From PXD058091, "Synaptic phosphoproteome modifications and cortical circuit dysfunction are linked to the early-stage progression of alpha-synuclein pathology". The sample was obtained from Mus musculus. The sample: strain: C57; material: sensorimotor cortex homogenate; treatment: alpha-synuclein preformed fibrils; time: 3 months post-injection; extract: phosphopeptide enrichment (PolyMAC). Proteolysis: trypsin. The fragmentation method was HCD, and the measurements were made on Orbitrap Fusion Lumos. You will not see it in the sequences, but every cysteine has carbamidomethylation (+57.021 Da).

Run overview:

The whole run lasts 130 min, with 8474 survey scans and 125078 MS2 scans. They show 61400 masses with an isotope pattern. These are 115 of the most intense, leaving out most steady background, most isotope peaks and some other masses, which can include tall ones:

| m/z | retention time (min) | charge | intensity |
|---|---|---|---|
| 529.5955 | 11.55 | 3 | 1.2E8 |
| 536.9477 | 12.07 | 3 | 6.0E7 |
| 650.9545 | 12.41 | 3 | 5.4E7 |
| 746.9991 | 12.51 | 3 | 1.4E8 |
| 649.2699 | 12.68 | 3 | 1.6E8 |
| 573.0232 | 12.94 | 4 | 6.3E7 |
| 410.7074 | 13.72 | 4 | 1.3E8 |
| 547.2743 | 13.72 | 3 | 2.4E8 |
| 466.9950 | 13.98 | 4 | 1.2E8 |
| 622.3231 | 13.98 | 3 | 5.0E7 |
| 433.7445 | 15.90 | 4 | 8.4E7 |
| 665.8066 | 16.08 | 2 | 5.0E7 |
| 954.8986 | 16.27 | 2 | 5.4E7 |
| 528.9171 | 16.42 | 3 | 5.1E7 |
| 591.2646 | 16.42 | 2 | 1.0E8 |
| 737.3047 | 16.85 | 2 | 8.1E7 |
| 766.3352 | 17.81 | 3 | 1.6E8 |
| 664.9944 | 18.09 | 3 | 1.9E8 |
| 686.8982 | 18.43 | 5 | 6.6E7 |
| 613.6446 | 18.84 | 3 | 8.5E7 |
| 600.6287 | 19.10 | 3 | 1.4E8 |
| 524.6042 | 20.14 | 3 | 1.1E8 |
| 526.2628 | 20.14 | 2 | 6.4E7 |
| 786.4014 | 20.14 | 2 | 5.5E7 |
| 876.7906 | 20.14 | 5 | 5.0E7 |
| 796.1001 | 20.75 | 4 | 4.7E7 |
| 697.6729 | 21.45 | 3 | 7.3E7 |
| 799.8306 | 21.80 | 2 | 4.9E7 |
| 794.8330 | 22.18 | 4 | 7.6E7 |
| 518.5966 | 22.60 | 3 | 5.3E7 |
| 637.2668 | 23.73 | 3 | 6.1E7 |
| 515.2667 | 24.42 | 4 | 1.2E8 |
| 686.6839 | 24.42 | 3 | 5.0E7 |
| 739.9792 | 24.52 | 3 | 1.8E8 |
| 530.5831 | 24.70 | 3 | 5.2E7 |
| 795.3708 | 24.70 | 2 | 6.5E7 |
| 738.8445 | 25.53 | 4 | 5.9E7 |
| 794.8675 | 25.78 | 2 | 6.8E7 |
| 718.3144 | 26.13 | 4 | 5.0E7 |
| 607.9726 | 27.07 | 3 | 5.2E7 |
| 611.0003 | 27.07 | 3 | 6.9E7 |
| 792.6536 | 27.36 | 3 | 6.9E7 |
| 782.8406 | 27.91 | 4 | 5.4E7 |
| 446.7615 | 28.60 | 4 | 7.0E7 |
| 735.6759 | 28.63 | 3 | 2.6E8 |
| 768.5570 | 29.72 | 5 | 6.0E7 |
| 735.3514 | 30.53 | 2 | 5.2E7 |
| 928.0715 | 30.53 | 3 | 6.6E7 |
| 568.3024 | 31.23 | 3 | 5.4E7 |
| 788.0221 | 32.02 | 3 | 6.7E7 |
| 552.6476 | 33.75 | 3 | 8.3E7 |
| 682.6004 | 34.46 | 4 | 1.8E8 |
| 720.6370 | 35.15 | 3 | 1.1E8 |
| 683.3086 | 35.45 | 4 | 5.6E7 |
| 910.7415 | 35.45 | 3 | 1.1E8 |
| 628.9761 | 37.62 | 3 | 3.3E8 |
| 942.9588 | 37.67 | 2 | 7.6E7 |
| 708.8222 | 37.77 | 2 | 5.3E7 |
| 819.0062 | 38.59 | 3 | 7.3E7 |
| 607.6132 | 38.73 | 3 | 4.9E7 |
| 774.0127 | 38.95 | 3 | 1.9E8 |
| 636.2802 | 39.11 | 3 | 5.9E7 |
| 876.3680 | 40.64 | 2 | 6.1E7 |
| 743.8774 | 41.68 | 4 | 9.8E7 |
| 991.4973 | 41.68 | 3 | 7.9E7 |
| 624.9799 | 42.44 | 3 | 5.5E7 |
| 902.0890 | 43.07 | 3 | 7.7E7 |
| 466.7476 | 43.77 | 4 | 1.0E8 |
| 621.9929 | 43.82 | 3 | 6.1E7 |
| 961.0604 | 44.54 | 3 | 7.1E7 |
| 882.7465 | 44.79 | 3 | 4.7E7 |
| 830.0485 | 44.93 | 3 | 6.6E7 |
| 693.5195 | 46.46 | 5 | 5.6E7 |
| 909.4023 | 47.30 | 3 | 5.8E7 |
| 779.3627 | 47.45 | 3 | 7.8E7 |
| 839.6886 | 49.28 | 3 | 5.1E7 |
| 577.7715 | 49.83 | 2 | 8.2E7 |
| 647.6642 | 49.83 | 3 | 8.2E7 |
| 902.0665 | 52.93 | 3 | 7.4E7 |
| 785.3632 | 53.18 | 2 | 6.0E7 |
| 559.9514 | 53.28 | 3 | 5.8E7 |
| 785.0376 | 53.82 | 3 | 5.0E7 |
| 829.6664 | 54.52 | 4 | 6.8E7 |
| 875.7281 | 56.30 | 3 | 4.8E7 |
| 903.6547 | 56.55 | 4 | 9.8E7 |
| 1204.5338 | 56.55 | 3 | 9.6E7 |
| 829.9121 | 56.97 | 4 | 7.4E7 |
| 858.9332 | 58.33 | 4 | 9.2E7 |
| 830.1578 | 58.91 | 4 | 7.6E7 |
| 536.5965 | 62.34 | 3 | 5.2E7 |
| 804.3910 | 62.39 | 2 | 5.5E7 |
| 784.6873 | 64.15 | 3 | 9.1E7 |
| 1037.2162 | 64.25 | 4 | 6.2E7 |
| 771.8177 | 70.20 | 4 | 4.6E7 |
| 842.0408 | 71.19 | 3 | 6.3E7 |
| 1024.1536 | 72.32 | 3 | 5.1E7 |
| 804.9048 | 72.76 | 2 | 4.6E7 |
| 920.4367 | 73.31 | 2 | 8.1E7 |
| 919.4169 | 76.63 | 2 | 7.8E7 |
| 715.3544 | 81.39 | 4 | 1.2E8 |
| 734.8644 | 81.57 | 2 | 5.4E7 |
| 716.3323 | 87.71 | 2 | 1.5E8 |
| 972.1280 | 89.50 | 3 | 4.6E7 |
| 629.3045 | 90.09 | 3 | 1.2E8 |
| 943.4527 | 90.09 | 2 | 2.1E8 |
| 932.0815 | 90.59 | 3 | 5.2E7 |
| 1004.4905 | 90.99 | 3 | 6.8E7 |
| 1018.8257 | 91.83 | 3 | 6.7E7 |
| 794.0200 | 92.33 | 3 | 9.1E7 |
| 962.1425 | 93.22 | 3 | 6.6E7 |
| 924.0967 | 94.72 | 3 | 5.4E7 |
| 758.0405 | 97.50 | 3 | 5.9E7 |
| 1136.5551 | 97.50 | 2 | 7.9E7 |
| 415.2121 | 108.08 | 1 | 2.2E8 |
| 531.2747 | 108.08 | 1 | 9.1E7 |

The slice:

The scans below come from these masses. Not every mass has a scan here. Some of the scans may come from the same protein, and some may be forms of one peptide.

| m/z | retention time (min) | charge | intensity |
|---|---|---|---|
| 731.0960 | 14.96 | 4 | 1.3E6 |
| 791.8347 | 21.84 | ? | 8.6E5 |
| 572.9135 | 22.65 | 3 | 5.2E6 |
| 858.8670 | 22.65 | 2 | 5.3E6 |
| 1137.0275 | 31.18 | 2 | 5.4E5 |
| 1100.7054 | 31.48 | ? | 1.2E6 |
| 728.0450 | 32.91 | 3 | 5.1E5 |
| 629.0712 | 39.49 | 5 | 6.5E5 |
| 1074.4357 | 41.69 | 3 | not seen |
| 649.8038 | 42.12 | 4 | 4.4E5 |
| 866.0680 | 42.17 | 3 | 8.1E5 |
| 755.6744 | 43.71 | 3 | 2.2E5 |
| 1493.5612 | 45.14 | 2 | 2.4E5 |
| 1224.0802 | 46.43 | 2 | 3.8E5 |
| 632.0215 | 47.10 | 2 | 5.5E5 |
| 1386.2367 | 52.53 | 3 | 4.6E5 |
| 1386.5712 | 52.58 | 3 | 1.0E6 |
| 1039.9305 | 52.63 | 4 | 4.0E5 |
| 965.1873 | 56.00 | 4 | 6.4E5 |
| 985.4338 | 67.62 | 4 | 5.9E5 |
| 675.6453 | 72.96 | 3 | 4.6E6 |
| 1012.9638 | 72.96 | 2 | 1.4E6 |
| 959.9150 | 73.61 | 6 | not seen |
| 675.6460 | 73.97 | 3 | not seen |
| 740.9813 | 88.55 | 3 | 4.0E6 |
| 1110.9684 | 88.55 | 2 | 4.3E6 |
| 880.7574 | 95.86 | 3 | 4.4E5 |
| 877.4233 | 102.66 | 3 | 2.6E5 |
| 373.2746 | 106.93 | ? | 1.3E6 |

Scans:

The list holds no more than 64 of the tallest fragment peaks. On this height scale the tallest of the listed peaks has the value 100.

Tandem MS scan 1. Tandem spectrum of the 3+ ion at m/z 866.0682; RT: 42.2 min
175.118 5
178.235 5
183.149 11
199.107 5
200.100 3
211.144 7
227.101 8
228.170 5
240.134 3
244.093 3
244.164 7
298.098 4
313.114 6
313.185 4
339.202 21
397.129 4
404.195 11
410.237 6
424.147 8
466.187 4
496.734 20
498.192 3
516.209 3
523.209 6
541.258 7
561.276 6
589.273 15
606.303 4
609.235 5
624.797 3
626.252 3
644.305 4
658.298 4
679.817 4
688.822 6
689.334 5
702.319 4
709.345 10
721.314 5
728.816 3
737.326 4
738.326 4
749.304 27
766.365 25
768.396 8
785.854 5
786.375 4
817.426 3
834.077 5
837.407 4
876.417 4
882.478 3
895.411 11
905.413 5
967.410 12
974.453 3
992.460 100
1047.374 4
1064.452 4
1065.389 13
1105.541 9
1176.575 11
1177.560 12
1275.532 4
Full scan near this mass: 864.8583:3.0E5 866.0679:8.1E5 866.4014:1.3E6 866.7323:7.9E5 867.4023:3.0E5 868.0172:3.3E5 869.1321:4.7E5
Fragment assignments:
992.460,y9
766.365,y7
339.202,internal-PLQ
496.734,y9^2
589.273,internal-PEGPAH
1065.389,b9-NH3
1176.575,y11
183.149,internal-PL-CO
404.195,y3
895.411,y8
709.345,y6
1105.541,y10
227.101,internal-EP
211.144,internal-PL
244.164,y2
541.258,y4
410.237,internal-PLQA
313.114,b3-H3PO4
199.107,internal-EP-CO
298.098,internal-HC
313.185,internal-LQA
737.326,b13-H2O^2
1275.532,b11-NH3
466.187,internal-PAHC
644.305,y12-NH3^2
626.252,b6-H3PO4
974.453,y9-H2O
498.192,b5-H3PO4
244.093,b2
Call: QDS[Phospho]QGQKTEPLQALPEGPAHCPK
P(correct): 60%
Could also be: QDSQGQKT[Phospho]EPLQALPEGPAHCPK 35%
The doubt is over which residue is modified.
From: Protein dispatched homolog 2 (Disp2, Q8CIP5)

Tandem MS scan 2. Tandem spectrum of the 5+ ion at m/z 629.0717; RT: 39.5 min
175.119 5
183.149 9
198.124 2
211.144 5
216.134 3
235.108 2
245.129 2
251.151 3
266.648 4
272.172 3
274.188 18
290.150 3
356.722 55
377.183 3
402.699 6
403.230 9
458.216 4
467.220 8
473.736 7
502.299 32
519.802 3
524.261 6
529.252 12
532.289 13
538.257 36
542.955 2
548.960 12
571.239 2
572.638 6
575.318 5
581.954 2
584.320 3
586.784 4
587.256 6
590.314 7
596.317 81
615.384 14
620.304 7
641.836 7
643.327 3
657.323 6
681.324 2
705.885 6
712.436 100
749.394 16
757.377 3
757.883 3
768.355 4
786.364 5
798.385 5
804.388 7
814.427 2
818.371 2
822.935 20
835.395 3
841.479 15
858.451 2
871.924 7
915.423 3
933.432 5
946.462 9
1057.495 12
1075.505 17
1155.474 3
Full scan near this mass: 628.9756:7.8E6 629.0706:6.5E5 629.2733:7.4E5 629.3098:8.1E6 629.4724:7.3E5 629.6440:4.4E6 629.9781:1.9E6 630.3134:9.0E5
Fragment assignments:
532.289,y4
467.220,b7-H2O^2
175.119,y1
933.432,b7-H2O
266.648,y4^2
251.151,b2
272.172,y2
Call: LHHYDERSDGESDS[Phospho]PEKEAEFAPYPR
P(correct): 25%
Could also be: LHHY[Phospho]DERSDGESDSPEKEAEFAPYPR 25%; LHHYDERSDGES[Phospho]DSPEKEAEFAPYPR 10%
The doubt is over which residue is modified.
From: Amyloid-beta A4 precursor protein-binding family A member 1 (Apba1, B2RUJ5), if the peptide is right

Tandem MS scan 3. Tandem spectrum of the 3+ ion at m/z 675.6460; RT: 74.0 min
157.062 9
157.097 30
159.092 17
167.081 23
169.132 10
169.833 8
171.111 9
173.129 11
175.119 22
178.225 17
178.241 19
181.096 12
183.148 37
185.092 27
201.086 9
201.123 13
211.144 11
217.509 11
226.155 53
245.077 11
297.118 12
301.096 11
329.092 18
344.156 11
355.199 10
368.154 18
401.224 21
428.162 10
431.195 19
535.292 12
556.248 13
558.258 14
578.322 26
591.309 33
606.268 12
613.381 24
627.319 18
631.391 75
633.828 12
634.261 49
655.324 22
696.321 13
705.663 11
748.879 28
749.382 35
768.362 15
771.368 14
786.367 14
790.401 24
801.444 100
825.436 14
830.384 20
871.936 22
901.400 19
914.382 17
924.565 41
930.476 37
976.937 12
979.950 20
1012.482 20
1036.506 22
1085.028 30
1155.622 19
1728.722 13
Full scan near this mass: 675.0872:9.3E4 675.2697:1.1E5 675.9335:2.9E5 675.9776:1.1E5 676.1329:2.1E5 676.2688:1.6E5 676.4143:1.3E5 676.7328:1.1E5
Fragment assignments:
801.444,y6
930.476,y7
749.382,y12^2 isotope
591.309,y4
157.097,a2
748.879,y12^2
185.092,b2
578.322,y9^2
790.401,y13-H3PO4^2
167.081,b2-H2O
175.119,y1
871.936,y14-H3PO4^2
401.224,y6^2
830.384,y13-H2O^2
431.195,b4-H3PO4
1155.622,y9
159.092,W immonium
696.321,internal-PDEPKE
633.828,y10-H2O^2
355.199,internal-EPK
Call: SPYT[Phospho]PDEPKEPIWVMR
P(correct): 99%
Could also be: -
From: Amyloid-beta A4 precursor protein-binding family A member 1 (Apba1, B2RUJ5)

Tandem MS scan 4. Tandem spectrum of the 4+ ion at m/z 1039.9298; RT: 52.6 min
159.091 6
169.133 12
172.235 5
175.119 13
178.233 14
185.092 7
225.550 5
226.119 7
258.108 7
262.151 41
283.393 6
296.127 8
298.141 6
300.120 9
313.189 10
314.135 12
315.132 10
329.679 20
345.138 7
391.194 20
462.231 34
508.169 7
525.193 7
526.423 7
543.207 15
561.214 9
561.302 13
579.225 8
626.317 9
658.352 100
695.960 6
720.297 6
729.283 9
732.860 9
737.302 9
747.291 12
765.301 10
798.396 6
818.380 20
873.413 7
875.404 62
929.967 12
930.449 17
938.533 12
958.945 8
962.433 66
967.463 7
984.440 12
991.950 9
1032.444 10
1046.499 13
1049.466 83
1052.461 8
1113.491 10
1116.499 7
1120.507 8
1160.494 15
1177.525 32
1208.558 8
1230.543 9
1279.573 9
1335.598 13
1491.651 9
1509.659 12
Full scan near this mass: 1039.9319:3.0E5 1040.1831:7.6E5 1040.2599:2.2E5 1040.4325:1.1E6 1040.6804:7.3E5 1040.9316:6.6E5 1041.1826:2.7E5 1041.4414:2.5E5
Fragment assignments:
658.352,y6
1049.466,y10
962.433,y9
875.404,y8
262.151,y2
462.231,y4
1177.525,y11
391.194,y3
818.380,y7
329.679,y6^2
1160.494,y11-NH3
175.119,y1
1335.598,y13
561.302,y5
314.135,internal-PSE
747.291,b7-H2O
1509.659,y15
765.301,b7
1032.444,y10-NH3
313.189,internal-PSK
561.214,b6-H2O
626.317,internal-PSEPSK
1491.651,y15-H2O
296.127,internal-PSE-H2O
579.225,b6
345.138,b4-H2O
258.108,b3-H2O
185.092,internal-PS
159.091,W immonium
Call: TSSSSEWPSEPSKGNS[Phospho]LDSDECSLSSGTQSSGCPVAESR
P(correct): 25%
Could also be: TSSSSEWPSEPS[Phospho]KGNSLDSDECSLSSGTQSSGCPVAESR 20%; TSSSSEWPS[Phospho]EPSKGNSLDSDECSLSSGTQSSGCPVAESR 20%; TSSSSEWPSEPSKGNSLDS[Phospho]DECSLSSGTQSSGCPVAESR 10%
The doubt is over which residue is modified.
From: Rho guanine nucleotide exchange factor TIAM2 (Tiam2, Q6ZPF3), if the peptide is right

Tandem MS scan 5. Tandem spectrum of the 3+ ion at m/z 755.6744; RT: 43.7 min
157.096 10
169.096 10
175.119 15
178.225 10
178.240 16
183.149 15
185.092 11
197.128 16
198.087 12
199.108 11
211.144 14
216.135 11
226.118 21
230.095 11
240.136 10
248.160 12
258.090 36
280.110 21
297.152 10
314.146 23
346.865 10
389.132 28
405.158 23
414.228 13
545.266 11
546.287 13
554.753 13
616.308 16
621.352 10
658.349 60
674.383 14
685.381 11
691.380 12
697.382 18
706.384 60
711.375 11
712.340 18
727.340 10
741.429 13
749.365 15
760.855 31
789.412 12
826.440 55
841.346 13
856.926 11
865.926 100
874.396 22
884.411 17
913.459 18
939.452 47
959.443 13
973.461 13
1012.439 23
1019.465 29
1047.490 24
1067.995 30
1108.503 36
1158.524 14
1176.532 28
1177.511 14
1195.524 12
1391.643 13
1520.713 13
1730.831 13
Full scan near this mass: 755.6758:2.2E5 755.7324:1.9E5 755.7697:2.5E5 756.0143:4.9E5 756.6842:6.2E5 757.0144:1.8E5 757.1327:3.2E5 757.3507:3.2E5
Fragment assignments:
658.349,y6
826.440,y8
874.396,b8
913.459,y9
175.119,y1
1177.511,y11
414.228,b4
1391.643,y13
973.461,b9
711.375,y7-H2O
199.108,b4-NH3^2
545.266,b5
727.340,b7-H2O
157.096,b2
Call: VGEKMEAEVDS[Phospho]PSPAPSLGER
P(correct): 80%
Could also be: VGEKMEAEVDSPS[Phospho]PAPSLGER 15%
The doubt is over which residue is modified.
From: Chromodomain helicase DNA binding protein 3 (Chd3, B1AR17)

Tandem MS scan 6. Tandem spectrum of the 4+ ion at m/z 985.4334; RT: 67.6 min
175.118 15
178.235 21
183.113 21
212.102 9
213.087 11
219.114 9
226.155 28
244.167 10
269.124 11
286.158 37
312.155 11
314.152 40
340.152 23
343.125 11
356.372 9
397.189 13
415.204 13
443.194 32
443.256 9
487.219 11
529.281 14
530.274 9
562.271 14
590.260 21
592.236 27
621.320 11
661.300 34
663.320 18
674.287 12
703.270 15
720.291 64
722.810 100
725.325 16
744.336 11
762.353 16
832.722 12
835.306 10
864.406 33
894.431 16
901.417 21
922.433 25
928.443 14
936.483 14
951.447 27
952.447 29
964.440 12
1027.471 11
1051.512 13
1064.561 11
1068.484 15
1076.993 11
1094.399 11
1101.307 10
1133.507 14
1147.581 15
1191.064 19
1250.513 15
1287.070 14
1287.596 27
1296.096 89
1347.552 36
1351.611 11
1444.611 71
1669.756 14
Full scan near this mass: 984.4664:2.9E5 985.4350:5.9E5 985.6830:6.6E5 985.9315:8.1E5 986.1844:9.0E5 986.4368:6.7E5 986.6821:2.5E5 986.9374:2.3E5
Fragment assignments:
722.810,y12^2
1296.096,y24^2
1444.611,y12
720.291,y5
314.152,b3-H3PO4
1347.552,y11
661.300,b6-H3PO4
864.406,y24^3
443.194,b4-H3PO4
226.155,internal-PK
1287.596,y24-NH3^2
592.236,y4
590.260,b5-H3PO4
762.353,b7-H3PO4
703.270,y5-NH3
1068.484,y19-NH3^2
1250.513,y10
175.118,y1
1287.070,y24-H2O^2
1133.507,y32^3
1669.756,y14
674.287,y11^2
1094.399,y8
1076.993,y19^2
1351.611,y25-NH3^2
269.124,internal-PNG
835.306,y6
219.114,internal-FA
212.102,internal-PN
Call: MS[Phospho]LEFATGDSTQPNGGLSHTGTPKPPGVQMDQPCCR
P(correct): 85%
Could also be: -
From: Endophilin-A1 (Sh3gl2, Q62420)

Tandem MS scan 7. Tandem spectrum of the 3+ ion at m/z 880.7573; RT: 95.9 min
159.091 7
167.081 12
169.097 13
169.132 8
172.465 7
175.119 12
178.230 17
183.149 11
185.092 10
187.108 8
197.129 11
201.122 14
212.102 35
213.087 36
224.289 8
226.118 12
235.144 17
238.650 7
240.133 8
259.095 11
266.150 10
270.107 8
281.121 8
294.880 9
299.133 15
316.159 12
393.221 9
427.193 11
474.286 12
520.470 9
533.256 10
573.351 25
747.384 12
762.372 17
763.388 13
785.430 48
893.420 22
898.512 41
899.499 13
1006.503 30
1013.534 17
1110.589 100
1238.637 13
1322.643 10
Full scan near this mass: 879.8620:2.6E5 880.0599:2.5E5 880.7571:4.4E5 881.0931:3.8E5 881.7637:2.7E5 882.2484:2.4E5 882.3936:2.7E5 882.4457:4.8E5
Fragment assignments:
1110.589,y9
785.430,y6
898.512,y7
213.087,internal-PD
212.102,b3
1006.503,b11-H3PO4
573.351,y4
893.420,b10-H3PO4
1013.534,y8
762.372,b9-H3PO4
299.133,internal-PNS
1238.637,y10
474.286,y3
175.119,y1
226.118,internal-QP
427.193,internal-PNSQ
197.129,internal-PV
185.092,internal-PD-CO
393.221,y6^2
270.107,internal-PGD
169.132,internal-PV-CO
159.091,W immonium
Call: GGPGDIS[Phospho]PVMLPNSQPDLPDVWLR
P(correct): 98%
Could also be: -
From: Protein dispatched homolog 2 (Disp2, Q8CIP5)

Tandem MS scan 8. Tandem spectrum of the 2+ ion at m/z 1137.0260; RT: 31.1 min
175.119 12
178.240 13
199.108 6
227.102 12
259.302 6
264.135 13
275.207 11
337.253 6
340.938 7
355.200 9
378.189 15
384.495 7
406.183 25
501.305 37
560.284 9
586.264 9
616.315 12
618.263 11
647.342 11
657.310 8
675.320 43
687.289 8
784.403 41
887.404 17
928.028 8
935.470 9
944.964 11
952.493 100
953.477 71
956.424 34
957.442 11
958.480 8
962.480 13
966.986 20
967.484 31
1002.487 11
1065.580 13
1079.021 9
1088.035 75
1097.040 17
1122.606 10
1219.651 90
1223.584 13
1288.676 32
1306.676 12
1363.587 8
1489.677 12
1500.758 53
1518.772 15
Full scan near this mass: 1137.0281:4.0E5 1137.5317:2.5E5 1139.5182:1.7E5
Fragment assignments:
952.493,y9
1219.651,y12
1088.035,p-H3PO4^2
953.477,y20-H3PO4^2
1500.758,y15-H3PO4
675.320,b8
784.403,y7
956.424,b11-H3PO4
1288.676,y13-H3PO4
406.183,internal-PGGGH
887.404,b10
1065.580,y10
1223.584,b14-H3PO4
616.315,y5
175.119,y1
1122.606,y11
935.470,y9-NH3
657.310,b8-H2O
199.108,internal-PT
Call: APTPGGGHPDS[Phospho]PGLPAPAGQQQR
P(correct): 90%
Could also be: -
From: Amyloid-beta A4 precursor protein-binding family A member 1 (Apba1, B2RUJ5)

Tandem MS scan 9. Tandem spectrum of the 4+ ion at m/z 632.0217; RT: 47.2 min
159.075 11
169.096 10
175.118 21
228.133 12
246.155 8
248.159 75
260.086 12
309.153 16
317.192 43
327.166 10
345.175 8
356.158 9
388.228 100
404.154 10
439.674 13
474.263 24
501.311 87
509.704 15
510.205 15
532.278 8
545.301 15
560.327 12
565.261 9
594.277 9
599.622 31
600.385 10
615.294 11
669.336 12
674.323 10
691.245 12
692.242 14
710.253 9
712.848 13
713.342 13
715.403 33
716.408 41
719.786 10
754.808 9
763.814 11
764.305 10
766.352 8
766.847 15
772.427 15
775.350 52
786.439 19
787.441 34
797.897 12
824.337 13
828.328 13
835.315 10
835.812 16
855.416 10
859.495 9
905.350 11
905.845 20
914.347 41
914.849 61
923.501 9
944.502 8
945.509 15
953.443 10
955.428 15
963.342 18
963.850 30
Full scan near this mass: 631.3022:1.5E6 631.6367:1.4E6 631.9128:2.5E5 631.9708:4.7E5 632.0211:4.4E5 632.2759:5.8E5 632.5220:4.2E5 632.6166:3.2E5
Fragment assignments:
388.228,y4
501.311,y5
914.849,b18-H3PO4^2 isotope
317.192,y3
914.347,b18-H3PO4^2
715.403,y7
963.850,b18^2 isotope
175.118,y1
963.342,b18^2
772.427,y8
828.328,b16-H3PO4^2
763.814,b15-H3PO4^2
159.075,b2
600.385,y6
246.155,y2
Call: SASTES[Phospho]GFHN[Deamidated]HTDTAEGDVLAAAR
P(correct): 90%
Could also be: -
From: Amyloid-beta A4 precursor protein-binding family A member 1 (Apba1, B2RUJ5)

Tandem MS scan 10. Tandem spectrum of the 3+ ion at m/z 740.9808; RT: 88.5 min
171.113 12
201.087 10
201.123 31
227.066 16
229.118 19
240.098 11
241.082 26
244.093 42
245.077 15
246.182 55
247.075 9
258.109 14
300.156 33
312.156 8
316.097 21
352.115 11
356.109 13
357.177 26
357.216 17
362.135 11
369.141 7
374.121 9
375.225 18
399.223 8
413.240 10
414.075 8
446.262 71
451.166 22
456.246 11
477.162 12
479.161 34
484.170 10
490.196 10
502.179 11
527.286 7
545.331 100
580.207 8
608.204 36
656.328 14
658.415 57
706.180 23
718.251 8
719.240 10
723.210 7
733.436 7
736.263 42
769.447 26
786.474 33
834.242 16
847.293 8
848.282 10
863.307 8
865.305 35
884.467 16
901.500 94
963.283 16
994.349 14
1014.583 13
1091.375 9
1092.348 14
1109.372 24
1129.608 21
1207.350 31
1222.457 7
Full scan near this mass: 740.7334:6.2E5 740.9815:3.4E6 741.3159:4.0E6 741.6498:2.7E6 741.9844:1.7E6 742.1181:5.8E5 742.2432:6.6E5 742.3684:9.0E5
Fragment assignments:
545.331,y5
901.500,y8
446.262,y4
658.415,y6
246.182,y2
736.263,b6-H3PO4
244.093,internal-DQ
608.204,b5-H3PO4
865.305,b7-H3PO4
479.161,b4-H3PO4
786.474,y7
300.156,internal-VAE
1207.350,b9
201.123,internal-DI-CO
769.447,y7-NH3
357.177,internal-IDQ
1109.372,b9-H3PO4
706.180,b5
316.097,b3-H3PO4
1129.608,y10
229.118,internal-DI
375.225,y3
357.216,y3-H2O
963.283,b7
884.467,y8-NH3
227.066,internal-ED-H2O
834.242,b6
245.077,internal-ED
994.349,b8-H3PO4
258.109,internal-EQ
356.109,internal-EED-H2O
1014.583,y9
171.113,internal-VA
240.098,internal-EQ-H2O
456.246,internal-DQIV
502.179,internal-QEED
201.087,internal-AE
413.240,internal-IVAE
374.121,internal-EED
247.075,b2
399.223,internal-VAEV
414.075,b3
1222.457,b10-H3PO4
Call: MDS[Phospho]YEQEEDIDQIVAEVK
P(correct): 99%
Could also be: -
From: Amyloid-beta A4 precursor protein-binding family A member 1 (Apba1, B2RUJ5)

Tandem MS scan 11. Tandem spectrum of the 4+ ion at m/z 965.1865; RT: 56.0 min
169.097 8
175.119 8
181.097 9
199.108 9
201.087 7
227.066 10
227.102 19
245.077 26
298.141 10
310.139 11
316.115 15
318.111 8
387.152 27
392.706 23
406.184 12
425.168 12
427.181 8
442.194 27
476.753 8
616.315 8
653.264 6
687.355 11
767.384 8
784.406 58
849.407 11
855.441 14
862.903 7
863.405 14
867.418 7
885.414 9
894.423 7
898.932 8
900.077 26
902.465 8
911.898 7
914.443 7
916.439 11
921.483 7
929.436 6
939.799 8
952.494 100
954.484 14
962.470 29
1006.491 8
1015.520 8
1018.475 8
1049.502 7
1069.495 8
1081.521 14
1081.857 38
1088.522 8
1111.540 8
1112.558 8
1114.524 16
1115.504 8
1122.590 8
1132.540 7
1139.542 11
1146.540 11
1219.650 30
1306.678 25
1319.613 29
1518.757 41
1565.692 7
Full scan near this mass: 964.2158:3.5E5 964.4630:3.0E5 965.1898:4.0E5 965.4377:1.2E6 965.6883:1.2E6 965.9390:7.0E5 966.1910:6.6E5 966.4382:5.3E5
Relative to scan 8, the neutral mass is about 1584.68 Da heavier. Recurring here: scan 8's y1, y5, y7, y9, y11 and y12.
Fragment assignments:
952.494,y9
784.406,y7
1518.757,y15
1219.650,y12
962.470,y20^2
387.152,b4
245.077,internal-ED
1306.678,y13
392.706,y7^2
227.102,internal-PE
316.115,internal-AED
855.441,y8
406.184,internal-PGGGH
687.355,y6
227.066,internal-ED-H2O
298.141,internal-PEA
199.108,internal-PE-CO
616.315,y5
767.384,y7-NH3
427.181,internal-PEAE
1122.590,y11
175.119,y1
169.097,internal-AP
476.753,y9^2
201.087,internal-AE
929.436,y27^3
Call: AAEDMPEAEQDLERAPT[Phospho]PGGGHPDSPGLPAPAGQQQR
P(correct): 90%
Could also be: -
From: Amyloid-beta A4 precursor protein-binding family A member 1 (Apba1, B2RUJ5)

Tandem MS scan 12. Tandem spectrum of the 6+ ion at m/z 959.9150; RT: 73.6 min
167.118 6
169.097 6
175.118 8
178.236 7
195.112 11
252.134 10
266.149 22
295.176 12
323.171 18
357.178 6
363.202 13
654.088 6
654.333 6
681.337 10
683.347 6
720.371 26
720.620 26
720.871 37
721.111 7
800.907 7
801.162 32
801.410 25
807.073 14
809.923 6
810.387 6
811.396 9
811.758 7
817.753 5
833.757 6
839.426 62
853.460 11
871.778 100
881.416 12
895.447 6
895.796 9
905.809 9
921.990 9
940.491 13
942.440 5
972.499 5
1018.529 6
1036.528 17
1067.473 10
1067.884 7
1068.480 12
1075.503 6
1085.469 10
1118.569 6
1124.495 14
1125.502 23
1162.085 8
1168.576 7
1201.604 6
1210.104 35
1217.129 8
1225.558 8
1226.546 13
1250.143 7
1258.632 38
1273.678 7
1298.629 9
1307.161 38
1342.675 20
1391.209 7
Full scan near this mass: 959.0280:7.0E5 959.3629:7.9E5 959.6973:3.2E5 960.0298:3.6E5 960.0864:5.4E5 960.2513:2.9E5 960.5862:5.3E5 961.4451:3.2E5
Fragment assignments: -
Call: unidentified

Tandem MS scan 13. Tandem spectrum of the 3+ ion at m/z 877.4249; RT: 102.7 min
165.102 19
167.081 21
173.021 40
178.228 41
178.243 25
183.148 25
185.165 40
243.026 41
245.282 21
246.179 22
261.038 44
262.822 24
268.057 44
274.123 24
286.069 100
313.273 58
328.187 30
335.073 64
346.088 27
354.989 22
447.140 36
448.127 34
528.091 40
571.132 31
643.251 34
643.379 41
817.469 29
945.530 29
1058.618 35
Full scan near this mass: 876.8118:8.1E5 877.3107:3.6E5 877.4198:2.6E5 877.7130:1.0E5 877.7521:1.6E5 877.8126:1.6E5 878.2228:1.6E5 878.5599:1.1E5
Fragment assignments:
1058.618,y9
643.251,b7-H3PO4
945.530,y8
817.469,y7
246.179,y2
Call: AMS[Phospho]QDGASQFQEVILQELELSVK
P(correct): 50%
Could also be: AMSQDGAS[Phospho]QFQEVILQELELSVK 10%
The doubt is over which residue is modified.
From: UTP--glucose-1-phosphate uridylyltransferase (Ugp2, Q91ZJ5), if the peptide is right

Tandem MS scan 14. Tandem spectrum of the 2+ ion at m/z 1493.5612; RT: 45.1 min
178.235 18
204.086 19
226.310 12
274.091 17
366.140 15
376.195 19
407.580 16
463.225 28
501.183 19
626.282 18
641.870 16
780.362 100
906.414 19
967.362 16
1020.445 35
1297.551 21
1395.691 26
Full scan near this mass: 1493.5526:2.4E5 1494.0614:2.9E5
Fragment assignments:
780.362,y8
1020.445,y12-H3PO4
463.225,y5
1297.551,y15-H3PO4
906.414,y10-H3PO4
376.195,y4
626.282,y6
967.362,b12-H2O
Call: GGGGYGGSGDGYNGFGNDGGYGGGS[Phospho]PGYSGGSR via the M+2 peak
P(correct): 60%
Could also be: -
From: a variant or close relative of Heterogeneous nuclear ribonucleoprotein A1 (Hnrnpa1, P49312), if the peptide is right

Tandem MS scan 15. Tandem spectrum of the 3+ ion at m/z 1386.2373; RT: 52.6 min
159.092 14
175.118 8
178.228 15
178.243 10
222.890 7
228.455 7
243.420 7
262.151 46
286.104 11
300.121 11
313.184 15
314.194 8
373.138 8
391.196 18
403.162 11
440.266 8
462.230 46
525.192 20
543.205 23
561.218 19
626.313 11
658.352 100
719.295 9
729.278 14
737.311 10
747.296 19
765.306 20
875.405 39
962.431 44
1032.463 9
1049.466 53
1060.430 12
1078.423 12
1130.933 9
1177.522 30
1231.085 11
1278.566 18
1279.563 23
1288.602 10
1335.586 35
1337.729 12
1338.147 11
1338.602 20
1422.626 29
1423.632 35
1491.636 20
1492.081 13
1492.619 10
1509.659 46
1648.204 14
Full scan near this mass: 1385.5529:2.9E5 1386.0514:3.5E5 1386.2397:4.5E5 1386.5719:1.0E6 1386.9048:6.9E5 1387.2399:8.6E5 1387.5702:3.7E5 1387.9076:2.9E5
Fragment assignments:
658.352,y6
1049.466,y10
262.151,y2
1509.659,y15
462.230,y4
962.431,y9
875.405,y8
1335.586,y13
1423.632,y14 isotope
1177.522,y11
1422.626,y14
1279.563,y12 isotope
765.306,b7
747.296,b7-H2O
561.218,b6-H2O
391.196,y3
1278.566,y12
313.184,internal-PSK
159.092,W immonium
1078.423,b10
1060.430,b10-H2O
403.162,internal-SEW
626.313,internal-PSEPSK
737.311,a7
1492.619,y15-NH3
175.118,y1
Call: TSSSSEWPSEPSKGNS[Phospho]LDSDECSLSSGTQSSGCPVAESR
P(correct): 30%
Could also be: TSSSSEWPSEPSKGNSLDS[Phospho]DECSLSSGTQSSGCPVAESR 25%; TSSSSEWPSEPS[Phospho]KGNSLDSDECSLSSGTQSSGCPVAESR 20%; TSSSSEWPSEPSKGNSLDSDECS[Phospho]LSSGTQSSGCPVAESR 10%
The doubt is over which residue is modified.
From: Rho guanine nucleotide exchange factor TIAM2 (Tiam2, Q6ZPF3)

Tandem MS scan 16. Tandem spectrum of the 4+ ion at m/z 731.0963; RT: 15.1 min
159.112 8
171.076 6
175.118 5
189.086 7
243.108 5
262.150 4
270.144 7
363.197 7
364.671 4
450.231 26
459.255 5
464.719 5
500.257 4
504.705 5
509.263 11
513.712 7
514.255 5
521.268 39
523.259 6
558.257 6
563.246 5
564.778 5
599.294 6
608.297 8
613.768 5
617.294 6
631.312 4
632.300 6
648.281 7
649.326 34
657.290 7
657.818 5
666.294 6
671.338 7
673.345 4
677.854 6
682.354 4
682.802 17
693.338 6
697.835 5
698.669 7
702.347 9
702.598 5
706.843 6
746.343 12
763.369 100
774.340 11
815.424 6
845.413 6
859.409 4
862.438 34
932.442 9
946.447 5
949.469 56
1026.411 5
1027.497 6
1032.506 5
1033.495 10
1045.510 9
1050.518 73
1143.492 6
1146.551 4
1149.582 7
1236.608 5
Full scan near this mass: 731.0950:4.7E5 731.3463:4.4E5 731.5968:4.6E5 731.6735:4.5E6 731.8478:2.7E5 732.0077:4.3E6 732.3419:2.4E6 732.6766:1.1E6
Fragment assignments: -
Call: no confident match

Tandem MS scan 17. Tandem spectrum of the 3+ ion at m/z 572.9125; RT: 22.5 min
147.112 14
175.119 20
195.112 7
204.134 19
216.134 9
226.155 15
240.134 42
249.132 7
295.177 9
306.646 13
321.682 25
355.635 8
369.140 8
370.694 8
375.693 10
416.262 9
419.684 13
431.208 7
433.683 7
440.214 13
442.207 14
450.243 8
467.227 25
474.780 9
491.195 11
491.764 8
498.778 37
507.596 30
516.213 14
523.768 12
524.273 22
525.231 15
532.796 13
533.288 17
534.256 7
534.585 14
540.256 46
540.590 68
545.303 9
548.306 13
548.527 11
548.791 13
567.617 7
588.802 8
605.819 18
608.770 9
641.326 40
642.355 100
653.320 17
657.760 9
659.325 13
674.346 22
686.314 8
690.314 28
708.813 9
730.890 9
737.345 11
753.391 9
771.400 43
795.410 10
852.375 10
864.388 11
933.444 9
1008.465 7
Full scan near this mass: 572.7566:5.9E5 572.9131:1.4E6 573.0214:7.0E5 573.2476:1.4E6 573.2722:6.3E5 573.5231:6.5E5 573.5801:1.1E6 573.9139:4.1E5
Fragment assignments:
642.355,y5
540.590,p-H3PO4^3 isotope
540.256,p-H3PO4^3
771.400,y6
240.134,b2-H3PO4
641.326,y11-H3PO4^2
498.778,y8^2
690.314,y11^2
321.682,y5^2
175.119,y1
533.288,y9-H3PO4^2
416.262,y3
545.303,y4
753.391,y6-H2O
Call: [Acetyl]-S[Phospho]KSES[Phospho]PKEPEQLR
P(correct): 95%
Could also be: -
From: Heterogeneous nuclear ribonucleoprotein A1 (Hnrnpa1, P49312)

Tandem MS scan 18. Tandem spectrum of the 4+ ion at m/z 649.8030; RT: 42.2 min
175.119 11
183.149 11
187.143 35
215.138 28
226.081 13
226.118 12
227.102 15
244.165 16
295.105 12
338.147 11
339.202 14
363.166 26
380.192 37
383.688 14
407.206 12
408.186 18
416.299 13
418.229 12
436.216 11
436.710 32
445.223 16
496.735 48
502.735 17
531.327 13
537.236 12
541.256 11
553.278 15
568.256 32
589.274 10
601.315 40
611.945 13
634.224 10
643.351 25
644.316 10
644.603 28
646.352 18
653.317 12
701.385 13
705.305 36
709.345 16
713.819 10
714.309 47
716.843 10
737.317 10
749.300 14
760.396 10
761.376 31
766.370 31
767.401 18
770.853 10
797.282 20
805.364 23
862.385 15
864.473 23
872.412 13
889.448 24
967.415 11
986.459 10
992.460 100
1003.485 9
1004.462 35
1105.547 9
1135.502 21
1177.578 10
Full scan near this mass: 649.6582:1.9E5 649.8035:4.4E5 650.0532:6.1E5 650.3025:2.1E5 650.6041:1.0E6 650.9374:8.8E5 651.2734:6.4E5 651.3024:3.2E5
Fragment assignments:
992.460,y9
496.735,y9^2
766.370,y7
244.165,y2
709.345,y6
553.278,y10^2
339.202,internal-PLQ
383.688,y7^2
226.081,b2-H2O
226.118,internal-GPA
541.256,y4
589.274,internal-PEGPAH
737.317,b13-H2O^2
644.316,y12-NH3^2
1105.547,y10
Call: QDS[Phospho]QGQKTEPLQALPEGPAHCPK
P(correct): 50%
Could also be: QDSQGQKT[Phospho]EPLQALPEGPAHCPK 40%
The doubt is over which residue is modified.
From: Protein dispatched homolog 2 (Disp2, Q8CIP5)

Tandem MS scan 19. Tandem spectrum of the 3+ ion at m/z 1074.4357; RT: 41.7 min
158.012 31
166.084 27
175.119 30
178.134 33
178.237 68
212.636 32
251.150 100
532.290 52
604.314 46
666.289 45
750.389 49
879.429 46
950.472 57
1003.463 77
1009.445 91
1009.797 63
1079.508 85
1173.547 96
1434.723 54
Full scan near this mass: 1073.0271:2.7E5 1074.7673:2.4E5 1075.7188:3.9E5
Fragment assignments:
251.150,b2
1079.508,y9
950.472,y8
532.290,y4
750.389,y6
604.314,y10^2
879.429,y7
666.289,b5
175.119,y1
Call: LHHYDERS[Phospho]DGESDS[Phospho]PEKEAEFAPYPR
P(correct): 30%
Could also be: LHHYDERSDGES[Phospho]DS[Phospho]PEKEAEFAPYPR 25%; LHHYDERS[Phospho]DGES[Phospho]DSPEKEAEFAPYPR 25%
The doubt is over which residue is modified.
From: Amyloid-beta A4 precursor protein-binding family A member 1 (Apba1, B2RUJ5), if the peptide is right

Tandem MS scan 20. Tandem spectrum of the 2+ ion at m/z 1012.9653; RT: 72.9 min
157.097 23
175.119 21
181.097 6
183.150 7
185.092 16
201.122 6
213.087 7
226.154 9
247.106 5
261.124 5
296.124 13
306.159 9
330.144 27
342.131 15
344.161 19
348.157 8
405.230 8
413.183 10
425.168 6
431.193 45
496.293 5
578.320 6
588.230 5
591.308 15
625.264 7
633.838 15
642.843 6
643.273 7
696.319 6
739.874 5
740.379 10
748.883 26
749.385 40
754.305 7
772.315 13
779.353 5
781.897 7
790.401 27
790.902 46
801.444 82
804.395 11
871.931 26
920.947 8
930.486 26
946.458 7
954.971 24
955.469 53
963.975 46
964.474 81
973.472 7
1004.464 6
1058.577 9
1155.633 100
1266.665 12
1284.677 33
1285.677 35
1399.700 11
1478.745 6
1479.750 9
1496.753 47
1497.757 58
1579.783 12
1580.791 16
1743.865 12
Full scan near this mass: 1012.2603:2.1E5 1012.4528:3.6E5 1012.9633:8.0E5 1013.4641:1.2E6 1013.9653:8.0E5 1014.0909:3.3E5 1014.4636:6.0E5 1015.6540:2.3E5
Same neutral mass as scan 3, at another charge. Shared peaks include that scan's b2, y1, y4, y6, y7, y9, y9^2 and y12^2.
Fragment assignments:
1155.633,y9
801.444,y6
964.474,p-H3PO4^2 isotope
1497.757,y12 isotope
1496.753,y12
963.975,p-H3PO4^2
790.902,y13-H3PO4^2 isotope
431.193,b4-H3PO4
749.385,y12^2 isotope
1285.677,y10 isotope
1284.677,y10
330.144,b3-H2O
790.401,y13-H3PO4^2
871.931,y14-H3PO4^2
930.486,y7
748.883,y12^2
157.097,a2
175.119,y1
1580.791,y13-H3PO4 isotope
185.092,b2
633.838,y10-H2O^2
591.308,y4
342.131,internal-PDE
772.315,b7-H3PO4
1579.783,y13-H3PO4
1266.665,y10-H2O
1399.700,y11
306.159,y2
1479.750,y12-H2O isotope
226.154,internal-PK
1058.577,y8
348.157,b3
405.230,y3
643.273,b6-H3PO4
213.087,internal-PD
578.320,y9^2
642.843,y10^2
1478.745,y12-H2O
696.319,internal-PDEPKE
261.124,internal-PY
496.293,internal-PIWV
739.874,y12-H2O^2
Call: SPYT[Phospho]PDEPKEPIWVMR
P(correct): 99%
Could also be: -
From: Amyloid-beta A4 precursor protein-binding family A member 1 (Apba1, B2RUJ5)

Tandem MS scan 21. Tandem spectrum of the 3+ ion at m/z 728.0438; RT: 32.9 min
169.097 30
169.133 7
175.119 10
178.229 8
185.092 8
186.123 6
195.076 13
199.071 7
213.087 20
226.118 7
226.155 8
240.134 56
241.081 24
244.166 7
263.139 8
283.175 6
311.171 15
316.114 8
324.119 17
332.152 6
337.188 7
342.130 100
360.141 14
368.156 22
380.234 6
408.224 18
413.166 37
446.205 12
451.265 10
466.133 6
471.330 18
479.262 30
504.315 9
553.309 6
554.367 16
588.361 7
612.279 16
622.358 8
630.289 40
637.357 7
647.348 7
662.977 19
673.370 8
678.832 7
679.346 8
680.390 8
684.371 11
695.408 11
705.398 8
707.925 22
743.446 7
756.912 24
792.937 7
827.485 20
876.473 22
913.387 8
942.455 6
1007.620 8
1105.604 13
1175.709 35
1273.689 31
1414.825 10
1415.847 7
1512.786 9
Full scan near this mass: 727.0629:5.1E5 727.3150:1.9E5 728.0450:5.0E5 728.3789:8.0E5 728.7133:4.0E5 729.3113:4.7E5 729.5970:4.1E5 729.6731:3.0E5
Fragment assignments:
342.130,b3-H2O
240.134,internal-APA
413.166,b4-H2O
1175.709,y11-H3PO4
1273.689,y11
169.097,internal-AP
479.262,internal-PAAPAA
241.081,b2-H2O
756.912,y14^2
876.473,y17^2
707.925,y14-H3PO4^2
827.485,y17-H3PO4^2
471.330,y4
408.224,internal-PAAPA
554.367,y5-H3PO4
311.171,internal-APAA
360.141,b3
1105.604,y9
1414.825,y14-H3PO4
1512.786,b16-H2O
504.315,y9-H3PO4^2
622.358,internal-PAPVEK
1007.620,y9-H3PO4
337.188,internal-PAAP
743.446,y15-H3PO4^2
637.357,y11^2
588.361,y11-H3PO4^2
553.309,y9^2
Call: [Acetyl]-SETAPAAPAAPAPVEKT[Phospho]PVKK
P(correct): 90%
Could also be: -
From: Histone H1.3 (H1-3, P43277)

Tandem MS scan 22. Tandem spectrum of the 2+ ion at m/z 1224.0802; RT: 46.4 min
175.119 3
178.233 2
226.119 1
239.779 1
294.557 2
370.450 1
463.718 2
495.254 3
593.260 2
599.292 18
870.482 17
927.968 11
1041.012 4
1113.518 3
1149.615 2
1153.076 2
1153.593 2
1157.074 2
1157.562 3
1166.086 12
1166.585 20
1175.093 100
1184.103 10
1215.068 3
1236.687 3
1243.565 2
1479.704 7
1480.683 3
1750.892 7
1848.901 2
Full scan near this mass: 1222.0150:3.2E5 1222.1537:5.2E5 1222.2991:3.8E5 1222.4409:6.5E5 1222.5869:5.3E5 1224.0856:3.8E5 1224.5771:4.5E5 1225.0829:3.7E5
Fragment assignments:
1175.093,p-H3PO4^2
599.292,b6
870.482,y8
1750.892,y16-H3PO4
1479.704,b14-H3PO4
175.119,y1
1236.687,y12-H3PO4
1215.068,p-H2O^2
1113.518,b10
1149.615,y11-H3PO4
Call: RGAQADHFTESPLS[Phospho]PGSQVQVR
P(correct): 45%
Could also be: RGAQADHFTES[Phospho]PLSPGSQVQVR 15%
The doubt is over which residue is modified.
From: Alanyl-tRNA editing protein Aarsd1 (Aarsd1, Q3THG9), if the peptide is right

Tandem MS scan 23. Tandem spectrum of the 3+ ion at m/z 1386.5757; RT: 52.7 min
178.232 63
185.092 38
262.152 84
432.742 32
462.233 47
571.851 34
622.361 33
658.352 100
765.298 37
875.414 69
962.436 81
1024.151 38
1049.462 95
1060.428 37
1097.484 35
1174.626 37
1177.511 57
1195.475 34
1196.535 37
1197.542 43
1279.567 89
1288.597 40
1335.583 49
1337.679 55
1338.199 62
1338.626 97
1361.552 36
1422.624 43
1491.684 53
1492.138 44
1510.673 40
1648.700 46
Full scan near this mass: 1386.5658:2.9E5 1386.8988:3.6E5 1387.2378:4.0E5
Fragment assignments:
658.352,y6
1049.462,y10
262.152,y2
962.436,y9
875.414,y8
1177.511,y11
1335.583,y13
462.233,y4
1648.700,b16
1422.624,y14
185.092,internal-PS
1060.428,b10-H2O
765.298,b7
Call: TSSSSEWPSEPSKGNSLDSDECS[Phospho]LSSGTQSSGCPVAESR via the M+1 peak
P(correct): 35%
Could also be: TSSSSEWPSEPSKGNSLDS[Phospho]DECSLSSGTQSSGCPVAESR via the M+1 peak 20%; TSSSSEWPSEPSKGNSLDSDECSLS[Phospho]SGTQSSGCPVAESR via the M+1 peak 15%; TSSSSEWPS[Phospho]EPSKGNSLDSDECSLSSGTQSSGCPVAESR via the M+1 peak 5%
The doubt is over which residue is modified.
From: Rho guanine nucleotide exchange factor TIAM2 (Tiam2, Q6ZPF3), if the peptide is right

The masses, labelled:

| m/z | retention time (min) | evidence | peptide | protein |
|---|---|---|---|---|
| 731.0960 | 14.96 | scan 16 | unlabelled | - |
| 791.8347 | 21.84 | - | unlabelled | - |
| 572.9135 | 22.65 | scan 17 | [Acetyl]-S[Phospho]KSES[Phospho]PKEPEQLR | Hnrnpa1 |
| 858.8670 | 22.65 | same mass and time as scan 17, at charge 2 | [Acetyl]-S[Phospho]KSES[Phospho]PKEPEQLR | Hnrnpa1 |
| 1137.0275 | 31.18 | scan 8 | APTPGGGHPDS[Phospho]PGLPAPAGQQQR | Apba1 |
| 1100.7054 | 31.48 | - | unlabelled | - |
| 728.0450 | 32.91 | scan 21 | [Acetyl]-SETAPAAPAAPAPVEKT[Phospho]PVKK | H1-3 |
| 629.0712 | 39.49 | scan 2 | LHHYDERSDGESDS[Phospho]PEKEAEFAPYPR (only a guess) | Apba1, if the peptide is right |
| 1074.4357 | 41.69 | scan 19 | LHHYDERS[Phospho]DGESDS[Phospho]PEKEAEFAPYPR (only a guess) | Apba1, if the peptide is right |
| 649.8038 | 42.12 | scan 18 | QDS[Phospho]QGQKTEPLQALPEGPAHCPK (site uncertain) | Disp2 |
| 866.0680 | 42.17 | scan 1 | QDS[Phospho]QGQKTEPLQALPEGPAHCPK (site uncertain) | Disp2 |
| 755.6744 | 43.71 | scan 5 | VGEKMEAEVDS[Phospho]PSPAPSLGER (site uncertain) | Chd3 |
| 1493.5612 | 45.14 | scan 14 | GGGGYGGSGDGYNGFGNDGGYGGGS[Phospho]PGYSGGSR via the M+2 peak (uncertain) | a variant or close relative of Hnrnpa1, if the peptide is right |
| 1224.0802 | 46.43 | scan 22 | RGAQADHFTESPLS[Phospho]PGSQVQVR (only a guess) | Aarsd1, if the peptide is right |
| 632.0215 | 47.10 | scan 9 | SASTES[Phospho]GFHN[Deamidated]HTDTAEGDVLAAAR | Apba1 |
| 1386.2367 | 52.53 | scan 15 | TSSSSEWPSEPSKGNS[Phospho]LDSDECSLSSGTQSSGCPVAESR (site uncertain) | Tiam2 |
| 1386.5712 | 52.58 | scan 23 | TSSSSEWPSEPSKGNSLDSDECS[Phospho]LSSGTQSSGCPVAESR via the M+1 peak (only a guess) | Tiam2, if the peptide is right |
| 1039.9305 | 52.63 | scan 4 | TSSSSEWPSEPSKGNS[Phospho]LDSDECSLSSGTQSSGCPVAESR (only a guess) | Tiam2, if the peptide is right |
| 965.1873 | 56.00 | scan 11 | AAEDMPEAEQDLERAPT[Phospho]PGGGHPDSPGLPAPAGQQQR | Apba1 |
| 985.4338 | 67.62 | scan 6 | MS[Phospho]LEFATGDSTQPNGGLSHTGTPKPPGVQMDQPCCR | Sh3gl2 |
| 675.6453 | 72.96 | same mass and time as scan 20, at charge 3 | SPYT[Phospho]PDEPKEPIWVMR | Apba1 |
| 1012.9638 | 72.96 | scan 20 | SPYT[Phospho]PDEPKEPIWVMR | Apba1 |
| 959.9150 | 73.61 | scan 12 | unlabelled | - |
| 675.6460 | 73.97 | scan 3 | SPYT[Phospho]PDEPKEPIWVMR | Apba1 |
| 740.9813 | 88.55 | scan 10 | MDS[Phospho]YEQEEDIDQIVAEVK | Apba1 |
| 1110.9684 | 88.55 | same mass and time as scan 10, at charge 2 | MDS[Phospho]YEQEEDIDQIVAEVK | Apba1 |
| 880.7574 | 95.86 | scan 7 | GGPGDIS[Phospho]PVMLPNSQPDLPDVWLR | Disp2 |
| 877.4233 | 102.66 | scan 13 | AMS[Phospho]QDGASQFQEVILQELELSVK (only a guess) | Ugp2, if the peptide is right |
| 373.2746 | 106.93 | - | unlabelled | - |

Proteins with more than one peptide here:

- Scans 1, 7 and 18: 2 peptides of Protein dispatched homolog 2 (Disp2, Q8CIP5). These scans cover residues 1196-1218 and 1311-1334 of its 1345 residues.
- Scans 3, 8, 9, 10, 11 and 20: 5 peptides of Amyloid-beta A4 precursor protein-binding family A member 1 (Apba1, B2RUJ5). These scans cover residues 82-105, 265-282, 293-329 and 372-387 of its 842 residues. Scans 2 and 19 may belong here too.